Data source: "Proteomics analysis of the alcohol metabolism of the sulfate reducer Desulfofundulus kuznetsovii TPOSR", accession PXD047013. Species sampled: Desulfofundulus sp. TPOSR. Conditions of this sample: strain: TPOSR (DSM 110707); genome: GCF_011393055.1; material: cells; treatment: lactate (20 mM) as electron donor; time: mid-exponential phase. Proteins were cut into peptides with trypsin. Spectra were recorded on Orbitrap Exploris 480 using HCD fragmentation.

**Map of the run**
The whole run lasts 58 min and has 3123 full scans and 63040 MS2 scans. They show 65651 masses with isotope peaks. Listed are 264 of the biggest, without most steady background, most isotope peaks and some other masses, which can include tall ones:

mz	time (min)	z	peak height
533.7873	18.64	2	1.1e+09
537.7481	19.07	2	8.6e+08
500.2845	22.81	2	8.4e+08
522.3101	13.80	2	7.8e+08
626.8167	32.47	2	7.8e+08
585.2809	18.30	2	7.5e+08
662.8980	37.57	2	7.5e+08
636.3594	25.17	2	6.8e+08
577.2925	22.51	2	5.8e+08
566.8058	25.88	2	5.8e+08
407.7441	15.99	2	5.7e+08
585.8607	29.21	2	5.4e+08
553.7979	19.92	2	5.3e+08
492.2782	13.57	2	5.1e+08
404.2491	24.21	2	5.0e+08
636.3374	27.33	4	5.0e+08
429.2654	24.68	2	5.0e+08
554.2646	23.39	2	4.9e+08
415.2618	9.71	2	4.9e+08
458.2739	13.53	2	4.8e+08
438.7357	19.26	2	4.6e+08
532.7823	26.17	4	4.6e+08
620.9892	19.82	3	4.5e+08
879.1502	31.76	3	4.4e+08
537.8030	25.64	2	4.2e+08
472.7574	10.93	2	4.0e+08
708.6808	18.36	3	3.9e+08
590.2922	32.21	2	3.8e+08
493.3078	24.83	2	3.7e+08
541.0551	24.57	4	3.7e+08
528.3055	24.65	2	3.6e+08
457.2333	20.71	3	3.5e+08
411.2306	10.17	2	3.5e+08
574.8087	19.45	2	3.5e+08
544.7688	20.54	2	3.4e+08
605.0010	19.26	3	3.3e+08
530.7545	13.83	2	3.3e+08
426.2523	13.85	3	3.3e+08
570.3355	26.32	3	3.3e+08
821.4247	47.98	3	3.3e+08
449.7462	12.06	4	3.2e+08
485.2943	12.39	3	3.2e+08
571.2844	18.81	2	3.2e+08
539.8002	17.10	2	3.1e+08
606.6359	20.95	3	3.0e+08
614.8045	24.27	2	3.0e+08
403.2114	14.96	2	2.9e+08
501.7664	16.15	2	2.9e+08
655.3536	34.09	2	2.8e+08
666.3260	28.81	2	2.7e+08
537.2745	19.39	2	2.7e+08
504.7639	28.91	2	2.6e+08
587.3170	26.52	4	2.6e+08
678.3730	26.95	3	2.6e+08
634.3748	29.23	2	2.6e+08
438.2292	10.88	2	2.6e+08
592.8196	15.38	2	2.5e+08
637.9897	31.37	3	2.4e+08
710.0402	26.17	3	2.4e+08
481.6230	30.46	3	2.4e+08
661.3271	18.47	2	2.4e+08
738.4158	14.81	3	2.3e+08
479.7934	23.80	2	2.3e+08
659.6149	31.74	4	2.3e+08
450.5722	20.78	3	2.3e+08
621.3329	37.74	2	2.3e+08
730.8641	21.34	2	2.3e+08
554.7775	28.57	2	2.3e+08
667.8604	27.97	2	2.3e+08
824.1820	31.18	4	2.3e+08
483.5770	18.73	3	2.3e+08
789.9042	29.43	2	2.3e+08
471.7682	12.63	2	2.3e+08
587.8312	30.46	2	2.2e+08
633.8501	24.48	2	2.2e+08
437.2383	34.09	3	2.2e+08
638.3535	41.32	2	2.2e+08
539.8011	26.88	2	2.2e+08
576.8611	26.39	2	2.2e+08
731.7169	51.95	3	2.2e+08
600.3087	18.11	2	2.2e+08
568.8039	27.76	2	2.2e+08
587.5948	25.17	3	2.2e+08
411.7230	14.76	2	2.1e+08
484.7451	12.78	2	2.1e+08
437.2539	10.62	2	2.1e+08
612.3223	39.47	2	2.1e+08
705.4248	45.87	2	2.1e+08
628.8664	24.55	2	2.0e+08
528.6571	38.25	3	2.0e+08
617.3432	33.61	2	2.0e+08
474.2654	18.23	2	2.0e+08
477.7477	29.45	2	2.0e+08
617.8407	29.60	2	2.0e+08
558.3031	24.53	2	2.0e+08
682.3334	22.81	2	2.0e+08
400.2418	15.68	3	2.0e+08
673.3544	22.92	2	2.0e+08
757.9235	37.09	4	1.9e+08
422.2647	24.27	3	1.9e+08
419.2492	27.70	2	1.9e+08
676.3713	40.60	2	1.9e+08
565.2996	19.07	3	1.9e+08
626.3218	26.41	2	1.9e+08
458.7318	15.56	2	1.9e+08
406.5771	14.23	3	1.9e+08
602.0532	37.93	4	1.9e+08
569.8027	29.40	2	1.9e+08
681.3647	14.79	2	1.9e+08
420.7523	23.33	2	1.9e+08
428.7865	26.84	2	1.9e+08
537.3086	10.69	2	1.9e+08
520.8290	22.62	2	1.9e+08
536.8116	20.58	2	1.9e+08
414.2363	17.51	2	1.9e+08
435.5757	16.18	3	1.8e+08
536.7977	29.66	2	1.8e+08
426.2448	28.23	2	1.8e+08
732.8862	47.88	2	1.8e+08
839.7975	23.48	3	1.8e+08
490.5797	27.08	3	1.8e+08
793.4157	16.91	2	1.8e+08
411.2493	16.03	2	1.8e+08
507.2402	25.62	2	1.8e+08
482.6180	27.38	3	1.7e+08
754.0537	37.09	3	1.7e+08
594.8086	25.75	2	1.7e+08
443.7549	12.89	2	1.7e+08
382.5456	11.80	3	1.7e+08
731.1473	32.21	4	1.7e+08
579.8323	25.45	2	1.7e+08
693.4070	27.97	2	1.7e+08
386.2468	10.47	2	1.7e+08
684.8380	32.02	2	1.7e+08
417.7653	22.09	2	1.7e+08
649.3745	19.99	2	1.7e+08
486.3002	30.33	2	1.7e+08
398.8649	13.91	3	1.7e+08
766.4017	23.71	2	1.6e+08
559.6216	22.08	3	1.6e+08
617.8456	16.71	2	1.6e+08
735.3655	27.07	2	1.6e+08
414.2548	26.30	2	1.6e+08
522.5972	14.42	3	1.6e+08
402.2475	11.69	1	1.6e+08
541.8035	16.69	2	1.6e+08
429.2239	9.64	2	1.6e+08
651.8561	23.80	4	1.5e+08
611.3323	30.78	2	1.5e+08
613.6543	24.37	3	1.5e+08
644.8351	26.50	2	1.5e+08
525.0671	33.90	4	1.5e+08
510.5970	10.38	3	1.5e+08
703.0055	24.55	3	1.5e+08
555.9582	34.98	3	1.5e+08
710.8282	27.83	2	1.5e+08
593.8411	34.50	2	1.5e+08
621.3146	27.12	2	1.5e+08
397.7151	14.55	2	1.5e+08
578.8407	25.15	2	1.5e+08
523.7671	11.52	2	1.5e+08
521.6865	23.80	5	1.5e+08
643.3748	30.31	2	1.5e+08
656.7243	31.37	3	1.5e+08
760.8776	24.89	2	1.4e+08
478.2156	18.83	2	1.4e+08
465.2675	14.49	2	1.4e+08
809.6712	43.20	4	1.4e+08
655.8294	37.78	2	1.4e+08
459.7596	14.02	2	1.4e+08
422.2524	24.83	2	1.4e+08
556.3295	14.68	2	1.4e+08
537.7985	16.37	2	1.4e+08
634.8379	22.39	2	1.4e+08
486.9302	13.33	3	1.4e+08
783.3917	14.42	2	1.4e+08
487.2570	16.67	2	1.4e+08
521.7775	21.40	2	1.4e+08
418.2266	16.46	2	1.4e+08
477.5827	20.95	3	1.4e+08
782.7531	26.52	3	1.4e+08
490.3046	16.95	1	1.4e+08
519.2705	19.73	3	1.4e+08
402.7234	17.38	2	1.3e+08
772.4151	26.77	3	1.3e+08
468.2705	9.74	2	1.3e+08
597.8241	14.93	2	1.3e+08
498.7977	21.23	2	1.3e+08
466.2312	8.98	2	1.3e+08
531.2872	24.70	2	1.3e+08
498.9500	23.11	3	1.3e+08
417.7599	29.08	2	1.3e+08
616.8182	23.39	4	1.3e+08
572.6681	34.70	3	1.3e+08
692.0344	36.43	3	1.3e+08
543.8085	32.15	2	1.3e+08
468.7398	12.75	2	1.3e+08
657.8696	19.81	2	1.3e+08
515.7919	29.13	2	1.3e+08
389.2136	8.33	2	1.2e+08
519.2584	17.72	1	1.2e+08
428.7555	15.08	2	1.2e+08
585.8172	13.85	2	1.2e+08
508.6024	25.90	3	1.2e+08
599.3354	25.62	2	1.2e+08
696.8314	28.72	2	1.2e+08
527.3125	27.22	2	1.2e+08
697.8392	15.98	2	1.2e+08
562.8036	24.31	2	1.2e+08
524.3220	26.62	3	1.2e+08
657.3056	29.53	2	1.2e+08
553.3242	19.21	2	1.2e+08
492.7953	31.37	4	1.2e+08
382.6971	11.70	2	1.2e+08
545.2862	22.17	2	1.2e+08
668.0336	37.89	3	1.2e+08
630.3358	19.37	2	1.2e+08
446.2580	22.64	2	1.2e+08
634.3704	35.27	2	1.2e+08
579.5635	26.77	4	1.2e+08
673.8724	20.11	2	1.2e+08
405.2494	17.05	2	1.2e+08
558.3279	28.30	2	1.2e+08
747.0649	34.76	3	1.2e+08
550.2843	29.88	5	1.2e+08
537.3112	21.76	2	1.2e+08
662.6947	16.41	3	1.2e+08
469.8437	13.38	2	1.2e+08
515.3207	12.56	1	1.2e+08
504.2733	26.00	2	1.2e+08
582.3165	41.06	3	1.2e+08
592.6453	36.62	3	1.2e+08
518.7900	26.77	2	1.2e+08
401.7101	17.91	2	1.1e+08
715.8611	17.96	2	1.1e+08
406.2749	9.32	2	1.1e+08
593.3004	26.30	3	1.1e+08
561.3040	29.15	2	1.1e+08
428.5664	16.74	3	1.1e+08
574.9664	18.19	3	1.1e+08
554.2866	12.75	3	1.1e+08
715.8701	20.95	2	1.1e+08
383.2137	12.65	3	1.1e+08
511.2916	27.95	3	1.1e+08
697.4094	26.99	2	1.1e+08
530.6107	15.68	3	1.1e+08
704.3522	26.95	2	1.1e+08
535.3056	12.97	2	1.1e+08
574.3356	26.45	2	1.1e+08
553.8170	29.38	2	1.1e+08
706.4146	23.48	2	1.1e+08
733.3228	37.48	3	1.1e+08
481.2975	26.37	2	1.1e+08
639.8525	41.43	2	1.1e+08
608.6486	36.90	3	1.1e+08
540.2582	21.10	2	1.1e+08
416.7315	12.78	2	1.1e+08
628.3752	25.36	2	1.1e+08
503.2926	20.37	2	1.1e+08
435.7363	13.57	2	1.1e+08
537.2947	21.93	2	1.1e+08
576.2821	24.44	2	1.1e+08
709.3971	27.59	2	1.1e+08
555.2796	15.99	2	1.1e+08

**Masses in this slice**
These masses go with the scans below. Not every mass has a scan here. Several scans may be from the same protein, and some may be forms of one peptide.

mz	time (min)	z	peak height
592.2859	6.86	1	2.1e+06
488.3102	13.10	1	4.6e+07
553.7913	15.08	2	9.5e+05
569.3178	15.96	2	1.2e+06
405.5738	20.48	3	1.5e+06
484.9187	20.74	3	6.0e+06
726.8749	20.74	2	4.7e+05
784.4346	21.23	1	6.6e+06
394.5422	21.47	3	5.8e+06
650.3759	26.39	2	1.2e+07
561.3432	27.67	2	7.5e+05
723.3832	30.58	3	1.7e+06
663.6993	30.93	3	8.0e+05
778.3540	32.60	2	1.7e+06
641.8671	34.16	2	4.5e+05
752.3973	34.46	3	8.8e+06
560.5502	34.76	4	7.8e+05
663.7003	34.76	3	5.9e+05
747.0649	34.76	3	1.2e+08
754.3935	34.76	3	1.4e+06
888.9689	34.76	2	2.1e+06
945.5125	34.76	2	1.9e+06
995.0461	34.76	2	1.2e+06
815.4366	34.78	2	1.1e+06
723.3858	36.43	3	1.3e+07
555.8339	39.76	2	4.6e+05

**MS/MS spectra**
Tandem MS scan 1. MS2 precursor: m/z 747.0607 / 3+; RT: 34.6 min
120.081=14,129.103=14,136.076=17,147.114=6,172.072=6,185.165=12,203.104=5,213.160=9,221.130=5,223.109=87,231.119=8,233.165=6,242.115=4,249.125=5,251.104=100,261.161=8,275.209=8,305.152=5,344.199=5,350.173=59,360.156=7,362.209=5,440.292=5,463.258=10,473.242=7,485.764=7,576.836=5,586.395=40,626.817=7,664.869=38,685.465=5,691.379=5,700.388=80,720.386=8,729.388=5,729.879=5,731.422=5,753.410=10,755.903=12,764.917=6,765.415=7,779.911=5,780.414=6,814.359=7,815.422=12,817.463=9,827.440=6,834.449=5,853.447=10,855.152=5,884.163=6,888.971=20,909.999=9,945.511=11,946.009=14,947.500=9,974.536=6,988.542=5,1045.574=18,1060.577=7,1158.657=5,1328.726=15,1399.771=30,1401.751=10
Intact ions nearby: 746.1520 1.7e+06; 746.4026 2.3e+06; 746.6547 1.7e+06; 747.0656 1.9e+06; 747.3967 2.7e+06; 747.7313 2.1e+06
Best match: SYVLFTEPGSLGC(+71.04)EVPTLKK
P(correct): 0.90
Alternatives: none found
Peaks accounted for: b2 (251.10), a2 (223.11), y13^2 (700.39), b3 (350.17), y5 (586.40), y13 (1399.77), y16^2 (888.97), y9 (1045.57), imm Y (136.08), imm F (120.08), y17^2+i (946.01), y1-H2O (129.10), int. VL-CO (185.17), y14-H2O^2 (755.90), y17^2 (945.51), b4 (463.26), int. VL (213.16), y2 (275.21), int. LF (261.16), int. LF-CO (233.17), y1 (147.11), int. LFT (362.21), y13-H2O^2 (691.38), int. LFT-H2O (344.20), int. PTLK (440.29), int. FT-CO (221.13), int. FT (249.13), y10 (1158.66), y6 (685.47), int. PGS (242.12)

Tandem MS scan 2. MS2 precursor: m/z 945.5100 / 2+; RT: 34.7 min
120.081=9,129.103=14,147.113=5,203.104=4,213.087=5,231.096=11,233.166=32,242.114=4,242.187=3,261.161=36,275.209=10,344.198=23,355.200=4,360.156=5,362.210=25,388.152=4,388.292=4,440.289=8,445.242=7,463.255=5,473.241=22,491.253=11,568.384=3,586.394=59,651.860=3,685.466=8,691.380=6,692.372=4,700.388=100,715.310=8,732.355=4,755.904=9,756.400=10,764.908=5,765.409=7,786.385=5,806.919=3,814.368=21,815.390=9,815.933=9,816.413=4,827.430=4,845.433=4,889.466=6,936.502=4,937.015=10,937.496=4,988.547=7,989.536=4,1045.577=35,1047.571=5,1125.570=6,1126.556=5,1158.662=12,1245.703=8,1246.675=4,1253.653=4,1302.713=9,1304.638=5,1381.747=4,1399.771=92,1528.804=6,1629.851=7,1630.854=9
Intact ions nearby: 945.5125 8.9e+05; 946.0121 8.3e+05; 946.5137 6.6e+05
Against scan 1, the neutral mass is about 349.15 Da lighter. The two peak together, so the shorter may have broken off the longer in the ion source. Recurring here: scan 1's y1, y2, y5, y6, y9, y10, y13 and y13^2.
Best match: LFTEPGSLGC(+71.04)EVPTLKK
P(correct): 0.99
Alternatives: none found
Peaks accounted for: y13^2 (700.39), y13 (1399.77), y5 (586.39), b2 (261.16), y9 (1045.58), a2 (233.17), b3 (362.21), b3-H2O (344.20), b4-H2O (473.24), y1-H2O (129.10), y10 (1158.66), b4 (491.25), int. TE (231.10), y14-NH3^2 (756.40), y2 (275.21), imm F (120.08), y12 (1302.71), y15+i (1630.85), y14-H2O^2 (755.90), y6 (685.47), int. PTLK (440.29), y11 (1245.70), y8 (988.55), y15 (1629.85), y14^2+i (765.41), y14 (1528.80), y13-H2O^2 (691.38), int. TE-H2O (213.09), y1 (147.11), a4 (463.26), b12 (1304.64), y14^2 (764.91), y13-H2O (1381.75), parent-H2O^2 (936.50), y3 (388.29), b7 (732.36), int. TE-CO (203.10), int. PGS (242.11), b8-H2O (827.43), int. PGSL (355.20), y15-NH3^2 (806.92), y5-H2O (568.38), int. LK (242.19), y12^2 (651.86)

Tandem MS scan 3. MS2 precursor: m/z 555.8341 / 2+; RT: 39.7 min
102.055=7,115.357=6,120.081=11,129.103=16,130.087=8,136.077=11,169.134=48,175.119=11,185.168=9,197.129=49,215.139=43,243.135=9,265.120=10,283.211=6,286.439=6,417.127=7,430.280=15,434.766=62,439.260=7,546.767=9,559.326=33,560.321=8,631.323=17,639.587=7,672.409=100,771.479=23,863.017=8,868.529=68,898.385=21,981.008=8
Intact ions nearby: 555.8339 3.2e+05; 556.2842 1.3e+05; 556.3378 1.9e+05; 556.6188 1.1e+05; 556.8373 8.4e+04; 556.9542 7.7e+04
Best match: EIPVLEALAR
P(correct): 0.99
Alternatives: none found
Peaks accounted for: y6 (672.41), y8 (868.53), y8^2 (434.77), int. PV (197.13), int. PV-CO (169.13), a2 (215.14), y5 (559.33), y7 (771.48), y4 (430.28), y1 (175.12), b2 (243.14), b4 (439.26), a1 (102.06)

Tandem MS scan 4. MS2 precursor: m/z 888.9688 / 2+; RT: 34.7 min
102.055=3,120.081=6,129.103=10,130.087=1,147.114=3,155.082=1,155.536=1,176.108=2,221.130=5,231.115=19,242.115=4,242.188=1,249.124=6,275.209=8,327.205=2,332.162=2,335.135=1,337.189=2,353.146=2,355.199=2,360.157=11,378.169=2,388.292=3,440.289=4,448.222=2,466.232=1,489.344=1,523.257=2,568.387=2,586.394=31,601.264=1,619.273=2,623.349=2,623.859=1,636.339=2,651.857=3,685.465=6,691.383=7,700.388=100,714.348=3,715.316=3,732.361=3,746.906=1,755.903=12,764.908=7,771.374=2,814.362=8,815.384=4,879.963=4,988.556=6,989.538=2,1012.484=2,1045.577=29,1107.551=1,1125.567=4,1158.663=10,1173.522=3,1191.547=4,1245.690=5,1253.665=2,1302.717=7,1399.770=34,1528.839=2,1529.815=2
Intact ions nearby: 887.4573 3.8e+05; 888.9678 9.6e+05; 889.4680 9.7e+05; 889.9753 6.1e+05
Compared with scan 2, the neutral mass is about 113.08 Da lighter. The two peak together, so the shorter may have broken off the longer in the ion source. Recurring here: that scan's y9, y10, y11, y12, y12^2, y13, y13^2 and y14^2. Shifted by that mass: scan 2's b3 to 249.12 (b2 here), b4 to 378.17 (b3 here), b7 to 619.27 (b6 here), b12 to 1191.55 (b11 here).
Best match: FTEPGSLGC(+71.04)EVPTLKK
P(correct): 0.99
Alternatives: none found
Peaks accounted for: y13^2 (700.39), y13 (1399.77), y5 (586.39), y9 (1045.58), b2-H2O (231.12), y14-H2O^2 (755.90), b3-H2O (360.16), y1-H2O (129.10), y10 (1158.66), y2 (275.21), y13-H2O^2 (691.38), y12 (1302.72), y14^2 (764.91), b2 (249.12), y8 (988.56), imm F (120.08), y6 (685.47), y11 (1245.69), a2 (221.13), parent-H2O^2 (879.96), int. PTLK (440.29), int. PGS (242.12), b11 (1191.55), y1 (147.11), b7 (732.36), y12^2 (651.86), b7-H2O (714.35), y3 (388.29), b11-H2O (1173.52), imm E (102.06), int. PGSL (355.20), b3 (378.17), b6 (619.27), y11^2 (623.35), y5-H2O (568.39), b8-H2O (771.37), b6-H2O (601.26), int. LK (242.19), y1-NH3 (130.09), y4 (489.34), int. PG (155.08)

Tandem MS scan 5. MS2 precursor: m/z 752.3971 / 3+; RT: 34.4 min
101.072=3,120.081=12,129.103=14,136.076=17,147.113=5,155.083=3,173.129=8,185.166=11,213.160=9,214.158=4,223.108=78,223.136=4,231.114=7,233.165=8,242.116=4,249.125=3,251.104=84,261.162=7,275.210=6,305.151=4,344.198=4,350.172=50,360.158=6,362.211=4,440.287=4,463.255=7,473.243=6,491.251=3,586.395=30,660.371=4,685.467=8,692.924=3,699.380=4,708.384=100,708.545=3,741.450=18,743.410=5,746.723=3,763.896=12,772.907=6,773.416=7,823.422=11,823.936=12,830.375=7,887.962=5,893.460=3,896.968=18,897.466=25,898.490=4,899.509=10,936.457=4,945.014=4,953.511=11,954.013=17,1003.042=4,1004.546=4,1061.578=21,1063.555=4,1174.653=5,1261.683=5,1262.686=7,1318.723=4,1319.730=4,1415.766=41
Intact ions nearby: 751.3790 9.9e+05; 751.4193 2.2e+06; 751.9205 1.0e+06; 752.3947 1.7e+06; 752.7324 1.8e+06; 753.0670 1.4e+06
Best match: no peptide assigned

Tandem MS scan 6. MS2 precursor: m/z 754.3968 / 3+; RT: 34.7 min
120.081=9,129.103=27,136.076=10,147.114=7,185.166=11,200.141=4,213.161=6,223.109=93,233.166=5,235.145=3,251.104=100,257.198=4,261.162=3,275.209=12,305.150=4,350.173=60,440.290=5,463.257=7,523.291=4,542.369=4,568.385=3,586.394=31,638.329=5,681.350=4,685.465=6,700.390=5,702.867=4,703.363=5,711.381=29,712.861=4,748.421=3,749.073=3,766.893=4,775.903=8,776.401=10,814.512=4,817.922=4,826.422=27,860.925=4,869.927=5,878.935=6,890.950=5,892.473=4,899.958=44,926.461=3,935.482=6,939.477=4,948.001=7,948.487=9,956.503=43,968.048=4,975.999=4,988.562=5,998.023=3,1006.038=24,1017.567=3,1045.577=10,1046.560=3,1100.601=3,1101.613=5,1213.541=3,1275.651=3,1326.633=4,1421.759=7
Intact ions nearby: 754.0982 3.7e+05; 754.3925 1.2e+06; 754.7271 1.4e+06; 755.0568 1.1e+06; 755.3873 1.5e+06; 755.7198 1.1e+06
Relative to scan 1, this peptide measures about 22.01 Da heavier. The peaks in common include that scan's b3, b4, y1, y2, y5, y6, y9 and y13^2. Shifted by that mass, divided by the ion's charge: scan 1's y16^2 to 899.96, y17^2 to 956.50.
Best match: SYVLFTEPGSLGC(+71.04)EVPTLKK + a sodium ion in place of a proton (+21.982 Da) (site open)
P(correct): 0.90
Alternatives: none found
Peaks accounted for: b2 (251.10), a2 (223.11), b3 (350.17), y16^2 (899.96), y17^2 (956.50), y5 (586.39), b6 (711.38), y15^2 (826.42), y1-H2O (129.10), y18^2 (1006.04), y2 (275.21), int. VL-CO (185.17), y14^2+i (776.40), imm Y (136.08), y9 (1045.58), imm F (120.08), y14^2 (775.90), y1 (147.11), b4 (463.26), int. VL (213.16), y6 (685.47), y13^2 (700.39), y16-H2O^2 (890.95), int. PTLK (440.29), y8 (988.56), int. LF-CO (233.17), y9^2 (523.29), y7 (814.51), y15-NH3^2 (817.92), y14-H2O^2 (766.89), y2-H2O (257.20), y5-H2O (568.39), int. LF (261.16)

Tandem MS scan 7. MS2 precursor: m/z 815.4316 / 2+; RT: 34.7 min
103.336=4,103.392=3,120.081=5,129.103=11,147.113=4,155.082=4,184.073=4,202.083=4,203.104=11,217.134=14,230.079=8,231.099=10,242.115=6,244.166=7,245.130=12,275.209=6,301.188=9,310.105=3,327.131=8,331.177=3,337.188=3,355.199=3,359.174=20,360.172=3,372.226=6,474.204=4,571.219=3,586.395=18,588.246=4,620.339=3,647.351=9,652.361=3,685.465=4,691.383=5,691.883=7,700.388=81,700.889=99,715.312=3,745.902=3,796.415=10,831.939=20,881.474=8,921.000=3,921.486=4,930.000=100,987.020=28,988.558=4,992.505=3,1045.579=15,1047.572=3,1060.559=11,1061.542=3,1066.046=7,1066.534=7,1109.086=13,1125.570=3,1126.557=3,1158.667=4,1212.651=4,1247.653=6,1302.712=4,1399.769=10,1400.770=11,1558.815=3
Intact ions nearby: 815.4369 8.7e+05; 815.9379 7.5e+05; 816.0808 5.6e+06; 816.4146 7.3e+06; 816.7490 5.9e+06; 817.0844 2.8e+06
Compared with scan 4, this peptide measures about 147.07 Da lighter. The two peak together, so the shorter may have broken off the longer in the ion source. Shared peaks include scan 4's y5, y6, y8, y9, y10, y12, y13 and y13^2. Moved by the same mass: scan 4's b3 to 231.10 (b2 here).
Best match: TEPGSLGC(+71.04)EVPTLKK
P(correct): 0.99
Alternatives: none found
Peaks accounted for: y13^2+i (700.89), y13^2 (700.39), y5 (586.40), y9 (1045.58), a2 (203.10), y1-H2O (129.10), y13+i (1400.77), b2 (231.10), y13 (1399.77), y13-H2O^2+i (691.88), int. PGS (242.12), y2 (275.21), y13-H2O^2 (691.38), y1 (147.11), y8 (988.56), y6 (685.47), y10 (1158.67), int. LGC(+71.04)E (474.20), y12 (1302.71), int. PGSL (355.20)

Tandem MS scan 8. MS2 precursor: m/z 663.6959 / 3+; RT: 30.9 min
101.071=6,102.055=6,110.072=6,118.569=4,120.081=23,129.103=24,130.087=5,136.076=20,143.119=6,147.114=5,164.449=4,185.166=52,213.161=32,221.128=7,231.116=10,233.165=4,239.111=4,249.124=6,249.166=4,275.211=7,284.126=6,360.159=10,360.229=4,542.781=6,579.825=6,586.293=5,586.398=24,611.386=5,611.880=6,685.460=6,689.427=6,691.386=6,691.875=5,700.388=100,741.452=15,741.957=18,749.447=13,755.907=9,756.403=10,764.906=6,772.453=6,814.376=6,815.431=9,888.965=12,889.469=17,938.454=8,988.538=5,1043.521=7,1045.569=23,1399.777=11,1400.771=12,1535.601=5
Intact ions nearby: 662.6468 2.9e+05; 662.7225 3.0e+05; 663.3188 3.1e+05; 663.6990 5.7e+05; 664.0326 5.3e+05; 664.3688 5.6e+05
Compared with scan 2, the neutral mass is about 99.06 Da heavier. The peaks in common include that scan's y2, y5, y6, y8, y9, y13, y13^2 and y14^2. Moved by the same mass: scan 2's b2 to 360.23 (b3 here).
Best match: VLFTEPGSLGC(+71.04)EVPTLKK
P(correct): 0.99
Alternatives: none found
Peaks accounted for: y13^2 (700.39), a2 (185.17), b2 (213.16), y1-H2O (129.10), y5 (586.40), y9 (1045.57), imm F (120.08), y16^2+i (889.47), y13+i (1400.77), y16^2 (888.97), y13 (1399.78), y14-NH3^2 (756.40), y15^2 (815.43), y14-H2O^2 (755.91), y2 (275.21), int. FT-CO (221.13), y10^2 (579.83), y6 (685.46), y13-H2O^2 (691.39), int. FT (249.12), y14^2 (764.91), int. EPG (284.13), imm E (102.06), y8 (988.54), y13-NH3^2 (691.88), y1 (147.11), y1-NH3 (130.09), b3 (360.23)

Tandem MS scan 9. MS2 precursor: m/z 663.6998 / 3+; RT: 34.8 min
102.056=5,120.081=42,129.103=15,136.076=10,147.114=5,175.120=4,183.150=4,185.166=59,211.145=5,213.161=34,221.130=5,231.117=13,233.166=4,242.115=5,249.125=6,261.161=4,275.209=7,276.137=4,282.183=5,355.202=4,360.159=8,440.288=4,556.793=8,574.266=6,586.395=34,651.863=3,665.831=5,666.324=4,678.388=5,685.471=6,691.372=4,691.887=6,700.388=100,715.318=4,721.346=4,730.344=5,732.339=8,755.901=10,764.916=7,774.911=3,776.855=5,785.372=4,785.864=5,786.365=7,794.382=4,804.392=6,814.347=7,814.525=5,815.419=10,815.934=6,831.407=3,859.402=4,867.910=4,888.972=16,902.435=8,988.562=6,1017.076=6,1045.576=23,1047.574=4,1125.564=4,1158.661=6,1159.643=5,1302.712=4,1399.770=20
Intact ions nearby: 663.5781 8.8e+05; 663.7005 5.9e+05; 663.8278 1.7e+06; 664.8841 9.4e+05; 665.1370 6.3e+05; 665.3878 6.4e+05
The same precursor as scan 8, but 4 min later. Recurring here: that scan's y2, y5, y6, y9, y13, y13^2, y14^2 and y16^2.
Best match: VLFTEPGSLGC(+71.04)EVPTLKK
P(correct): 0.99
Alternatives: none found
Peaks accounted for: y13^2 (700.39), a2 (185.17), imm F (120.08), b2 (213.16), y5 (586.40), y9 (1045.58), y13 (1399.77), y16^2 (888.97), y1-H2O (129.10), y14-H2O^2 (755.90), y14^2 (764.92), y2 (275.21), y8 (988.56), int. FT (249.13), y6 (685.47), y10 (1158.66), int. FT-CO (221.13), y1 (147.11), int. PGS (242.12), imm E (102.06), int. LF (261.16), y12 (1302.71), int. PGSL (355.20), int. LF-CO (233.17), int. PTLK (440.29), y12^2 (651.86)

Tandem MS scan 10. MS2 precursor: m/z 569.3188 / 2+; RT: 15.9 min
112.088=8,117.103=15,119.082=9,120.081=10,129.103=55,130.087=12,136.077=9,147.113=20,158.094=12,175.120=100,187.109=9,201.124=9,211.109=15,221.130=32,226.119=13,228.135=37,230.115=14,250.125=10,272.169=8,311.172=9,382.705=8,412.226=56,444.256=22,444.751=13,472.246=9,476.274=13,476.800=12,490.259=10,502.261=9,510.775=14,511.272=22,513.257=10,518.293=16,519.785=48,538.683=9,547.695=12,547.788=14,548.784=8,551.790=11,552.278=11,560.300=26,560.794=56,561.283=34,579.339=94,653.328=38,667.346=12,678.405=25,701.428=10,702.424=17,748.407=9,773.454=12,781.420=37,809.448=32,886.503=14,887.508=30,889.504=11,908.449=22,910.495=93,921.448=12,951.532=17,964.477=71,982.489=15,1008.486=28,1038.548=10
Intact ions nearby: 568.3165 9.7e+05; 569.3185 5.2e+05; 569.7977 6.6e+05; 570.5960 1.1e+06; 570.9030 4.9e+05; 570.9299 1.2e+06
Best match: VQTMVPHVAR
P(correct): 0.90
Alternatives: none found
Peaks accounted for: y1 (175.12), y5 (579.34), y8 (910.50), y9^2 (519.79), b2 (228.14), y7 (809.45), y6 (678.41), y9-NH3^2 (511.27), b2-NH3 (211.11), int. QT (230.12), y9-H2O^2 (510.78), y1-NH3 (158.09), y9 (1038.55), b3-H2O (311.17), imm R-NH3 (112.09)

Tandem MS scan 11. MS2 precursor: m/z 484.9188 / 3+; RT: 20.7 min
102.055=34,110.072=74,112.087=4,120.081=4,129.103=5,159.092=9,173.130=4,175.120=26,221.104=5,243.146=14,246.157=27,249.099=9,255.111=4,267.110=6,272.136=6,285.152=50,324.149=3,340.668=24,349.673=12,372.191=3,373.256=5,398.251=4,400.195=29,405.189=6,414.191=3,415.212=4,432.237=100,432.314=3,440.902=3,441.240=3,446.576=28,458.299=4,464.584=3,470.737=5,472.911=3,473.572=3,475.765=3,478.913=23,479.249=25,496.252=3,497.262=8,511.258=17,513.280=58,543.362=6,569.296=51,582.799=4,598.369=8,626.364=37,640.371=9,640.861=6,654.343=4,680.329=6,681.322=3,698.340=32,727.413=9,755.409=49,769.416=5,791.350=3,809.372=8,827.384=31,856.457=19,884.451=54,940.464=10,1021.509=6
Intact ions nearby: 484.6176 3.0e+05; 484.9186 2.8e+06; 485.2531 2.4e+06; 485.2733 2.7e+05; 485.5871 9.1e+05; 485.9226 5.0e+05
Best match: DRQILEEHWAR
P(correct): 0.99
Alternatives: none found
Peaks accounted for: y3 (432.24), imm H (110.07), b4 (513.28), b7 (884.45), y4 (569.30), y4^2 (285.15), b6 (755.41), b5 (626.36), imm E (102.06), y5 (698.34), y6 (827.38), b3 (400.20), y10^3 (446.58), y2 (246.16), y1 (175.12), parent-H2O^3+i (479.25), y5-H2O^2 (340.67), parent-H2O^3 (478.91), a7 (856.46), b8^2 (511.26), y5^2 (349.67), y7 (940.46), a6 (727.41), imm W (159.09), int. EH-H2O (249.10), y6-H2O (809.37), a5 (598.37), b2 (272.14), int. EH (267.11), y6-H2O^2 (405.19), y5-H2O (680.33), b8 (1021.51), y7^2 (470.74), imm R-NH3 (112.09), b2-NH3 (255.11), int. RQI (398.25), y3-NH3 (415.21), y9-NH3^2 (582.80), b4-NH3 (496.25), int. HW (324.15), y6^2 (414.19)

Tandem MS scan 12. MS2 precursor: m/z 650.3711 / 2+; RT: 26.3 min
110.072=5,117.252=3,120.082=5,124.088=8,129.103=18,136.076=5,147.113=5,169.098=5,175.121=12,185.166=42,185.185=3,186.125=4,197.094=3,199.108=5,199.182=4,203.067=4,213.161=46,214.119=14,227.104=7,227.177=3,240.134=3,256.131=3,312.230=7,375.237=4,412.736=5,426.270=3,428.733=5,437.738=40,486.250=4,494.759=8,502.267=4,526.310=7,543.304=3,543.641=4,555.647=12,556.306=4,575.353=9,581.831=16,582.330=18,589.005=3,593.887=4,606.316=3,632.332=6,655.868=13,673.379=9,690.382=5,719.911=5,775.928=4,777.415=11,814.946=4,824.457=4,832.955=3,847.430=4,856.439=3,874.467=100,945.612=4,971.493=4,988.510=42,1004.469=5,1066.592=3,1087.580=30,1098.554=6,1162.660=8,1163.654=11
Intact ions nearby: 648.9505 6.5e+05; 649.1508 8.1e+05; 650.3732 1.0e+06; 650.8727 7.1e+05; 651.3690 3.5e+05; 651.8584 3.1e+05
Best match: LVVNPSDTVSLR
P(correct): 0.99
Alternatives: none found
Peaks accounted for: y8 (874.47), b2 (213.16), y9 (988.51), a2 (185.17), y8^2 (437.74), y10 (1087.58), int. VN (214.12), y1 (175.12), y7 (777.42), y5 (575.35), y9^2 (494.76), b3 (312.23), y6 (690.38), y8-H2O^2 (428.73), y9-NH3^2 (486.25), int. VN-CO (186.13), y3 (375.24), y9-NH3 (971.49), int. SD (203.07), b4 (426.27)

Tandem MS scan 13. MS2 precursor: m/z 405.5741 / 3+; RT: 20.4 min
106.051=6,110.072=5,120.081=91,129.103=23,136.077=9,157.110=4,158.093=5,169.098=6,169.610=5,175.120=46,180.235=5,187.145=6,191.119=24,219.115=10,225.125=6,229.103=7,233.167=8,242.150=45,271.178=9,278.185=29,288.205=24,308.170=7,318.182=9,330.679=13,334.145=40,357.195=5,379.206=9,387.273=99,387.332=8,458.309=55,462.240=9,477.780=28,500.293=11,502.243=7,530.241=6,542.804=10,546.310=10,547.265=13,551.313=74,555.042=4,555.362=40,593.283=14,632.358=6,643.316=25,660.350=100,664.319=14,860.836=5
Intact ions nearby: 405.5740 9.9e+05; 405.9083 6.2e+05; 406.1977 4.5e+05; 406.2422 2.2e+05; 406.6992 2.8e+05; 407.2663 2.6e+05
Best match: LFRENPAVLR
P(correct): 0.99
Alternatives: none found
Peaks accounted for: b5 (660.35), y3 (387.27), imm F (120.08), y9^2 (551.31), y4 (458.31), y1 (175.12), y5 (555.36), y5^2 (278.19), y8^2 (477.78), b5-NH3 (643.32), y2 (288.21), b5^2 (330.68), int. FREN (547.27), b4 (546.31), y9-NH3^2 (542.80), y2-NH3 (271.18), b6^2 (379.21), a2 (233.17), a5 (632.36), int. PA (169.10), y1-NH3 (158.09), y1-H2O (157.11)

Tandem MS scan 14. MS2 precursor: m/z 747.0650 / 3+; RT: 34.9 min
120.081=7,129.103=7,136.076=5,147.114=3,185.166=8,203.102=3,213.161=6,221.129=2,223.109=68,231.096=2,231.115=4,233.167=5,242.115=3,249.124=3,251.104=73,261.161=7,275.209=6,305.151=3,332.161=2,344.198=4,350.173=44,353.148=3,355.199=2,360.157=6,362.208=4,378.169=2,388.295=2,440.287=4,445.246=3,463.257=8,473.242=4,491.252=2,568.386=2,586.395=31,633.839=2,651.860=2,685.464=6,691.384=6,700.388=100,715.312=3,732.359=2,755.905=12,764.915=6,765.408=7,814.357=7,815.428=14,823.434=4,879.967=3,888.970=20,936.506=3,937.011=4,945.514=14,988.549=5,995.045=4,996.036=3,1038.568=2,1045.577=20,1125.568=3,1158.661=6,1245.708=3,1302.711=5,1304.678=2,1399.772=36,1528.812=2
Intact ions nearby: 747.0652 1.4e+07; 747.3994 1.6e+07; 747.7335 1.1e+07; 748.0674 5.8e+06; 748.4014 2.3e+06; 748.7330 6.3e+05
Same precursor as scan 1 and at about the same time. The peaks in common include that scan's y5, y6, y9, y10, y13, y13^2, y16^2 and y17^2.
Best match: SYVLFTEPGSLGC(+71.04)EVPTLKK
P(correct): 0.99
Alternatives: none found
Peaks accounted for: y13^2 (700.39), b2 (251.10), a2 (223.11), b3 (350.17), y13 (1399.77), y5 (586.40), y9 (1045.58), y16^2 (888.97), y15^2 (815.43), y17^2 (945.51), y14-H2O^2 (755.91), b4 (463.26), int. VL-CO (185.17), y1-H2O (129.10), imm F (120.08), int. LF (261.16), int. VL (213.16), y2 (275.21), y14^2 (764.92), y6 (685.46), y13-H2O^2 (691.38), int. FTE-H2O (360.16), y10 (1158.66), imm Y (136.08), int. LF-CO (233.17), y12 (1302.71), y8 (988.55), int. FT-H2O (231.12), y18^2 (995.05), int. PTLK (440.29), int. LFT-H2O (344.20), y17-H2O^2+i (937.01), int. LFT (362.21), y1 (147.11), int. FT (249.12), y16-H2O^2 (879.97), b4-H2O (445.25), int. PGS (242.12), y17-H2O^2 (936.51), int. FT-CO (221.13), y12^2 (651.86), y5-H2O (568.39), int. LFTE (491.25), y3 (388.30), int. FTE (378.17), y14 (1528.81), b3-H2O (332.16), int. PGSL (355.20)

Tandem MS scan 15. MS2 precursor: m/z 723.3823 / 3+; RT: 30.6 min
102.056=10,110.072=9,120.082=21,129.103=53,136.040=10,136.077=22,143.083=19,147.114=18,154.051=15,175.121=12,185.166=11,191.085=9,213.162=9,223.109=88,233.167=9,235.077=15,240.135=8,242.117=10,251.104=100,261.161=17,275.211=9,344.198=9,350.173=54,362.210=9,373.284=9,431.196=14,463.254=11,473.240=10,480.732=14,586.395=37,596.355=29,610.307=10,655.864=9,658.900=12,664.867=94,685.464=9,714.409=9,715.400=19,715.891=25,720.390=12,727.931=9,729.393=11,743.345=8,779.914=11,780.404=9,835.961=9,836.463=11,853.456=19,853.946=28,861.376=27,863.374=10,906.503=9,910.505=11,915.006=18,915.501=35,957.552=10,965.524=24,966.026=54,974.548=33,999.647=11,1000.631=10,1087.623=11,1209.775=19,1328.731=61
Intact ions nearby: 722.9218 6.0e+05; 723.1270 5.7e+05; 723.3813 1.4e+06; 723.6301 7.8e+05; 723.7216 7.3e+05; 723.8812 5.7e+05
Against scan 1, this peptide measures about 71.04 Da lighter. Shared peaks include scan 1's b2, b3, b4, y1, y2, y5 and y6. Moved by the same mass, divided by the ion's charge: scan 1's y9 to 974.55, y10 to 1087.62, y13 to 1328.73, y13^2 to 664.87, y16^2 to 853.46.
Best match: SYVLFTEPGSLGCEVPTLKK
P(correct): 0.99
Alternatives: none found
Peaks accounted for: b2 (251.10), y13^2 (664.87), a2 (223.11), y13 (1328.73), b3 (350.17), y1-H2O (129.10), y5 (586.40), y9 (974.55), imm Y (136.08), imm F (120.08), y16^2 (853.46), y1 (147.11), int. LF (261.16), y14-H2O^2 (720.39), y14^2 (729.39), y10 (1087.62), y15^2 (779.91), int. VL-CO (185.17), b4 (463.25), imm E (102.06), int. PGS (242.12), y2 (275.21), int. LF-CO (233.17), y13-H2O^2 (655.86), int. VL (213.16), int. LFT (362.21), y6 (685.46), int. LFT-H2O (344.20)

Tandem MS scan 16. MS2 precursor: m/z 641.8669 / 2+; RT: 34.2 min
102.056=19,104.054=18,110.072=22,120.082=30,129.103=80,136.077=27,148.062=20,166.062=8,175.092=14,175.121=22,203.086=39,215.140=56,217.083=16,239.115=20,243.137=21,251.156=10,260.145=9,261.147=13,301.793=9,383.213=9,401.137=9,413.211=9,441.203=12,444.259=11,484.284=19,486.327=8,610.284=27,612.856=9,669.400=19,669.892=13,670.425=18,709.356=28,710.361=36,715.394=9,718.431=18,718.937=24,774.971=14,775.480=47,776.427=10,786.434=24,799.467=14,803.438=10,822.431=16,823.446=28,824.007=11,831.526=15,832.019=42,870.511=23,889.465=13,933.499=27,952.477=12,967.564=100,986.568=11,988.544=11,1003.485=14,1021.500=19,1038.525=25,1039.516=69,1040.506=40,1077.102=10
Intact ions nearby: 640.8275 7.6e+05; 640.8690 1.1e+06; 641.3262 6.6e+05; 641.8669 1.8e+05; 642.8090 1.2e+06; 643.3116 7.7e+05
Best match: MAIPAEILTAPR
P(correct): 0.99
Alternatives: none found
Peaks accounted for: y9 (967.56), b2 (203.09), y8 (870.51), y1 (175.12), imm E (102.06), y9^2 (484.28), imm M (104.05), y6 (670.43), a2 (175.09), y7 (799.47), y4 (444.26)

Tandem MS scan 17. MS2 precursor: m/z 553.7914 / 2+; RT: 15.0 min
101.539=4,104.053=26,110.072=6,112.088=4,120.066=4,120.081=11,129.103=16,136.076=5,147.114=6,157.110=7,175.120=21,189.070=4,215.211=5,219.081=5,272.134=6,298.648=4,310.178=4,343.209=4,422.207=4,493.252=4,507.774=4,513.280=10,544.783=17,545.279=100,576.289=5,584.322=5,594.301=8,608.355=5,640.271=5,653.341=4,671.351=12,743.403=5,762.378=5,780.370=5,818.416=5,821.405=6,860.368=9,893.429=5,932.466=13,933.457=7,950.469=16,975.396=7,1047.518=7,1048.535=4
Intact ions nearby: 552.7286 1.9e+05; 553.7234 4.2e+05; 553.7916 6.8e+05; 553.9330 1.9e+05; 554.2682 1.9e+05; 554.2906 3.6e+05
Best match: RGIGEASFNR
P(correct): 0.99
Alternatives: none found
Peaks accounted for: parent-NH3^2 (545.28), y1 (175.12), parent-H2O^2 (544.78), y9 (950.47), b9 (932.47), b7 (671.35), imm F (120.08), b5 (513.28), y5 (594.30), y1-H2O (157.11), y9-NH3 (933.46), y2-NH3 (272.13), y5-H2O (576.29), b6 (584.32), b8 (818.42), y7 (780.37), imm R-NH3 (112.09), b7-H2O (653.34)

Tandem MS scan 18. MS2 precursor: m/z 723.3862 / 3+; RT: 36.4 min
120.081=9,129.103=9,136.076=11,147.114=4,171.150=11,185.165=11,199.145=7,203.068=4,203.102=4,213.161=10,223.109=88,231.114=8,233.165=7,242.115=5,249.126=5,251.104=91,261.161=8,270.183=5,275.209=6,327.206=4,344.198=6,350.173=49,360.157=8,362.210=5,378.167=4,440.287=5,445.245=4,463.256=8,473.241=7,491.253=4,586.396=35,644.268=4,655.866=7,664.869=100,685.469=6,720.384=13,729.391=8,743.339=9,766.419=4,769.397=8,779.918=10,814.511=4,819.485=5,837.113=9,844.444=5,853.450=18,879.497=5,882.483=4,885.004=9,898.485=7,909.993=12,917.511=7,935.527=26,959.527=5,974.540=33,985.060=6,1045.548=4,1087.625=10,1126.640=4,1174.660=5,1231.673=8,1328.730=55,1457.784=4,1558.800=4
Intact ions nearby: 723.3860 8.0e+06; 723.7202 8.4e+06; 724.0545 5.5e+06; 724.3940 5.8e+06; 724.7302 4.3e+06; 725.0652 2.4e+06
Same precursor as scan 15, but 6 min later. Recurring here: that scan's y6, y9, y10, y13, y13^2, y14^2, y15^2 and y16^2.
Best match: SYVLFTEPGSLGCEVPTLKK
P(correct): 0.99
Alternatives: none found
Peaks accounted for: y13^2 (664.87), b2 (251.10), a2 (223.11), y13 (1328.73), b3 (350.17), y5 (586.40), y9 (974.54), y16^2 (853.45), y14-H2O^2 (720.38), y17^2 (909.99), int. VL-CO (185.17), imm Y (136.08), y10 (1087.63), int. VL (213.16), y15^2 (779.92), imm F (120.08), y1-H2O (129.10), b4 (463.26), y14^2 (729.39), int. FTE-H2O (360.16), int. LF (261.16), int. FT-H2O (231.11), y12 (1231.67), y13-H2O^2 (655.87), y8 (917.51), int. LF-CO (233.17), y6 (685.47), y2 (275.21), int. LFT-H2O (344.20), int. LFT (362.21), int. PGS (242.12), y16-H2O^2 (844.44), y18^2 (959.53), int. FT (249.13), int. PTLK (440.29), y11 (1174.66), y7 (814.51), b4-H2O (445.25), int. LFTE (491.25), y1 (147.11), y14 (1457.78), int. FTE (378.17)

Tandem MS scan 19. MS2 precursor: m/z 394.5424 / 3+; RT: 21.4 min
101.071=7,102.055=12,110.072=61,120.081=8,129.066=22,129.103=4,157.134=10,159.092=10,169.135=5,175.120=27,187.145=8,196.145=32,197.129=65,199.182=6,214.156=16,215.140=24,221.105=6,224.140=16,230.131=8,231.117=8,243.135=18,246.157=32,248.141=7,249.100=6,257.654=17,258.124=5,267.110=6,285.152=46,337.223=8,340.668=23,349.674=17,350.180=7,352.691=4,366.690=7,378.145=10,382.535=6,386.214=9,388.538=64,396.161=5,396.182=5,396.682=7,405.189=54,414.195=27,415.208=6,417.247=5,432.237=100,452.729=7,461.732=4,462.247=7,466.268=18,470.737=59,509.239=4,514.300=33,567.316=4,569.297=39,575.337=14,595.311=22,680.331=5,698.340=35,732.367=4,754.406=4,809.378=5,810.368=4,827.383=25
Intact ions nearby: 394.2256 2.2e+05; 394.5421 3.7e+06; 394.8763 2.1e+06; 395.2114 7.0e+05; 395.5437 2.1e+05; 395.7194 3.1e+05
Against scan 11, this peptide measures about 271.13 Da lighter. Recurring here: scan 11's y3, y4, y4^2, y5, y5^2, y6, y6^2 and y7^2.
Best match: QILEEHWAR
P(correct): 0.99
Alternatives: none found
Peaks accounted for: y3 (432.24), parent-H2O^3 (388.54), imm H (110.07), y7^2 (470.74), y6-H2O^2 (405.19), y4^2 (285.15), y4 (569.30), y5 (698.34), y2 (246.16), y1 (175.12), y6^2 (414.20), y6 (827.38), int. LE-CO (215.14), y5-H2O^2 (340.67), b5-H2O (595.31), b4-H2O (466.27), int. LE (243.14), y5^2 (349.67), b2-H2O (224.14), a2 (214.16), imm E (102.06), imm W (159.09), int. WA-CO (230.13), b3-H2O (337.22), b6-H2O^2 (366.69), a1 (101.07), int. EH-H2O (249.10), int. EH (267.11), y3-NH3 (415.21), y5-H2O (680.33), int. WA (258.12), y6-H2O (809.38), b6-H2O (732.37), int. LEEH (509.24), y7-H2O^2 (461.73)

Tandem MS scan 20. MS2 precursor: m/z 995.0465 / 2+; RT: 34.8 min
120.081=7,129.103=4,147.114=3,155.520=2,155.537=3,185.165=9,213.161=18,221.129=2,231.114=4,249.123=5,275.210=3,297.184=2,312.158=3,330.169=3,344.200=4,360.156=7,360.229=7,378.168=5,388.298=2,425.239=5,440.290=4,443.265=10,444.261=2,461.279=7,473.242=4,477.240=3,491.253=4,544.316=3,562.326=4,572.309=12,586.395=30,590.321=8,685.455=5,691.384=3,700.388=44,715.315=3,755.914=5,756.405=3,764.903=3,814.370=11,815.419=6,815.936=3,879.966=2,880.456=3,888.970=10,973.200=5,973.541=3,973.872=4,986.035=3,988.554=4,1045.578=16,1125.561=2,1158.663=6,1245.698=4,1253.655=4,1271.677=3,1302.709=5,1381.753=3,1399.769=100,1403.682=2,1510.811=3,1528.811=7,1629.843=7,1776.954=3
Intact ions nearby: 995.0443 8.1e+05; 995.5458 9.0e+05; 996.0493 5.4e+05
Same neutral mass as scan 9, at another charge and at about the same time. Shared peaks include scan 9's y8, y9, y10, y12, y13, y13^2, y14^2 and y16^2.
Best match: VLFTEPGSLGC(+71.04)EVPTLKK
P(correct): 0.99
Alternatives: none found
Peaks accounted for: y13 (1399.77), y13^2 (700.39), y5 (586.40), b2 (213.16), y9 (1045.58), b5-H2O (572.31), y16^2 (888.97), b4-H2O (443.27), a2 (185.17), b5 (590.32), b3 (360.23), b4 (461.28), y14 (1528.81), imm F (120.08), y15 (1629.84), int. FTE-H2O (360.16), y10 (1158.66), y6 (685.46), int. FTE (378.17), y12 (1302.71), y14-H2O^2 (755.91), int. FT (249.12), int. PTLK (440.29), y11 (1245.70), a5 (562.33), int. LFTE (491.25), int. FT-H2O (231.11), y8 (988.55), y1-H2O (129.10), parent-H2O^2 (986.04), y1 (147.11), y2 (275.21), y14-NH3^2 (756.41), y13-H2O (1381.75), y14^2 (764.90), y13-H2O^2 (691.38), y14-H2O (1510.81), y16-NH3^2 (880.46), y16-H2O^2 (879.97), b13 (1403.68), y3 (388.30), int. FT-CO (221.13)

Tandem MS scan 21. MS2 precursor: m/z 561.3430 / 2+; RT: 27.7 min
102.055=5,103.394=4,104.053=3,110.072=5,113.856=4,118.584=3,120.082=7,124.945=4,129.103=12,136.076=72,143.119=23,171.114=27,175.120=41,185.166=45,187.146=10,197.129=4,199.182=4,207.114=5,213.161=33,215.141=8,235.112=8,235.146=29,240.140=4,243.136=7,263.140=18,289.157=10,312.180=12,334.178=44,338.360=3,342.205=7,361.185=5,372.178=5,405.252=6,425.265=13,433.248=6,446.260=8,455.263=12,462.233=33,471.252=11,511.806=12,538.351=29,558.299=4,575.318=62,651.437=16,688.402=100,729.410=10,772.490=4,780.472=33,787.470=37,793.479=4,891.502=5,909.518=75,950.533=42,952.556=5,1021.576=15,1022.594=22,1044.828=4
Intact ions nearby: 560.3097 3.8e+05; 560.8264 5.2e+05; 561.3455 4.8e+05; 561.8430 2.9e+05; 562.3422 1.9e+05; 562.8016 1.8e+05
Best match: VLEEILLHR
P(correct): 0.99
Alternatives: none found
Peaks accounted for: y7 (909.52), a2 (185.17), y1 (175.12), y6 (780.47), b2 (213.16), y4 (538.35), y8 (1022.59), y5 (651.44), y3 (425.27), y7^2 (455.26), y8^2 (511.81), y2 (312.18), b4 (471.25), y7-H2O^2 (446.26), b3 (342.21), imm E (102.06), int. LEE (372.18), imm H (110.07), y7-H2O (891.50)
Probable second peptide in the scan: VAYVIITADR [z=2] - b2 (171.11), b3 (334.18), y3 (361.19), b4 (433.25), y4 (462.23), y5 (575.32), y6 (688.40), y7 (787.47), y8 (950.53), y9 (1021.58)

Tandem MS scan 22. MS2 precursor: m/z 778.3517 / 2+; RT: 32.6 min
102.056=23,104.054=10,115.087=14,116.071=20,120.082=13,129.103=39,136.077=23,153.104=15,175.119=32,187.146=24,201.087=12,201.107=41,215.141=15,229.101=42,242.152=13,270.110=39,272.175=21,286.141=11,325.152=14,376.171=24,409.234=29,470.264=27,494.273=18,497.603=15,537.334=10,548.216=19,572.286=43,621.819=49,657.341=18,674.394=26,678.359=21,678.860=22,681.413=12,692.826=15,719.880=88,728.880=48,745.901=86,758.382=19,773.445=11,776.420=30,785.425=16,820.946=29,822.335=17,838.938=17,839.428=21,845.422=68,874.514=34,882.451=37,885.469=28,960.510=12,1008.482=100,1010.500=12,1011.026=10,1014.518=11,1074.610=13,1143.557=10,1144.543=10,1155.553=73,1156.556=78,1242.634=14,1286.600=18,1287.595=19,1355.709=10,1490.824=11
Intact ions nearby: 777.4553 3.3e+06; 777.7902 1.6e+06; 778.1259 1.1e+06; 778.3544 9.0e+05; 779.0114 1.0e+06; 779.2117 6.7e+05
Best match: GDPMFYSTYGYVR
P(correct): 0.99
Alternatives: none found
Peaks accounted for: y8 (1008.48), y9+i (1156.56), y9 (1155.55), y7 (845.42), b3 (270.11), y1 (175.12), int. PMF (376.17), imm Y (136.08), y10+i (1287.60), b5 (548.22), y6 (758.38), y4 (494.27), y5 (657.34), y10 (1286.60), imm F (120.08), imm M (104.05)

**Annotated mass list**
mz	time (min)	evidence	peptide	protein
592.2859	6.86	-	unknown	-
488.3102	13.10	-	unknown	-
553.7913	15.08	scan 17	RGIGEASFNR	ATP-dependent DNA helicase (A0A1M6IUB1)
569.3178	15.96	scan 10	VQTMVPHVAR	ATP-dependent DNA helicase (A0A1M6IUB1)
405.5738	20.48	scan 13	LFRENPAVLR	ATP-dependent DNA helicase (A0A1M6IUB1)
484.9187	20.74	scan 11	DRQILEEHWAR	Precorrin-2 C20-methyltransferase (A0A1M6DKB7)
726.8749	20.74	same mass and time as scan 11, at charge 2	DRQILEEHWAR	Precorrin-2 C20-methyltransferase (A0A1M6DKB7)
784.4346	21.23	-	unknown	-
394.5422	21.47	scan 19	QILEEHWAR	Precorrin-2 C20-methyltransferase (A0A1M6DKB7)
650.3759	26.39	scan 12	LVVNPSDTVSLR	ATP-dependent DNA helicase (A0A1M6IUB1)
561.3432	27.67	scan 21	VLEEILLHR	ATP-dependent DNA helicase (A0A1M6IUB1)
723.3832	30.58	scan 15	SYVLFTEPGSLGCEVPTLKK	Dissimilatory adenylylsulfate reductase beta subunit (A0A1M6L4Y0)
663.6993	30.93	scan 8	VLFTEPGSLGC(+71.04)EVPTLKK	Dissimilatory adenylylsulfate reductase beta subunit (A0A1M6L4Y0)
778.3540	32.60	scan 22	GDPMFYSTYGYVR	Precorrin-2 C20-methyltransferase (A0A1M6DKB7)
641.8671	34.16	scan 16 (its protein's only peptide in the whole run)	MAIPAEILTAPR	HDIG domain-containing protein (A0A1M6EWS4) (rests on one peptide)
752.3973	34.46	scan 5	unknown	-
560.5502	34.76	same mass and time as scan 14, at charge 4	SYVLFTEPGSLGC(+71.04)EVPTLKK	Dissimilatory adenylylsulfate reductase beta subunit (A0A1M6L4Y0)
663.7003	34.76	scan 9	VLFTEPGSLGC(+71.04)EVPTLKK	Dissimilatory adenylylsulfate reductase beta subunit (A0A1M6L4Y0)
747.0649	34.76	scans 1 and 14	SYVLFTEPGSLGC(+71.04)EVPTLKK	Dissimilatory adenylylsulfate reductase beta subunit (A0A1M6L4Y0)
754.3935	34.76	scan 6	SYVLFTEPGSLGC(+71.04)EVPTLKK with a sodium ion in place of a proton (+21.982 Da) (unlocalised)	Dissimilatory adenylylsulfate reductase beta subunit (A0A1M6L4Y0)
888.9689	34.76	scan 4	FTEPGSLGC(+71.04)EVPTLKK	Dissimilatory adenylylsulfate reductase beta subunit (A0A1M6L4Y0)
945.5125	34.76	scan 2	LFTEPGSLGC(+71.04)EVPTLKK	Dissimilatory adenylylsulfate reductase beta subunit (A0A1M6L4Y0)
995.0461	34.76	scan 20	VLFTEPGSLGC(+71.04)EVPTLKK	Dissimilatory adenylylsulfate reductase beta subunit (A0A1M6L4Y0)
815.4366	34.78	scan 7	TEPGSLGC(+71.04)EVPTLKK	Dissimilatory adenylylsulfate reductase beta subunit (A0A1M6L4Y0)
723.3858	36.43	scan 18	SYVLFTEPGSLGCEVPTLKK	Dissimilatory adenylylsulfate reductase beta subunit (A0A1M6L4Y0)
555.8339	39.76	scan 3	EIPVLEALAR	ATP-dependent DNA helicase (A0A1M6IUB1)

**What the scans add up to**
- Scans 1, 2, 4, 6, 7, 8, 9, 14, 15, 18 and 20: 5 peptides of Dissimilatory adenylylsulfate reductase beta subunit (SAMN02745219_03057, A0A1M6L4Y0, Desulfofundulus thermosubterraneus). These scans cover residues 127-146 of its 146 residues.
- Scans 3, 10, 12, 13, 17 and 21: 6 peptides of ATP-dependent DNA helicase (SAMN02745219_02421, A0A1M6IUB1, Desulfofundulus thermosubterraneus). These scans cover residues 70-79, 196-205, 359-367, 394-405, 413-422 and 431-440 of its 734 residues.
- Scans 11, 19 and 22: 3 peptides of Precorrin-2 C20-methyltransferase (SAMN02745219_00953, A0A1M6DKB7, Desulfofundulus thermosubterraneus). These scans cover residues 69-79 and 100-112 of its 236 residues.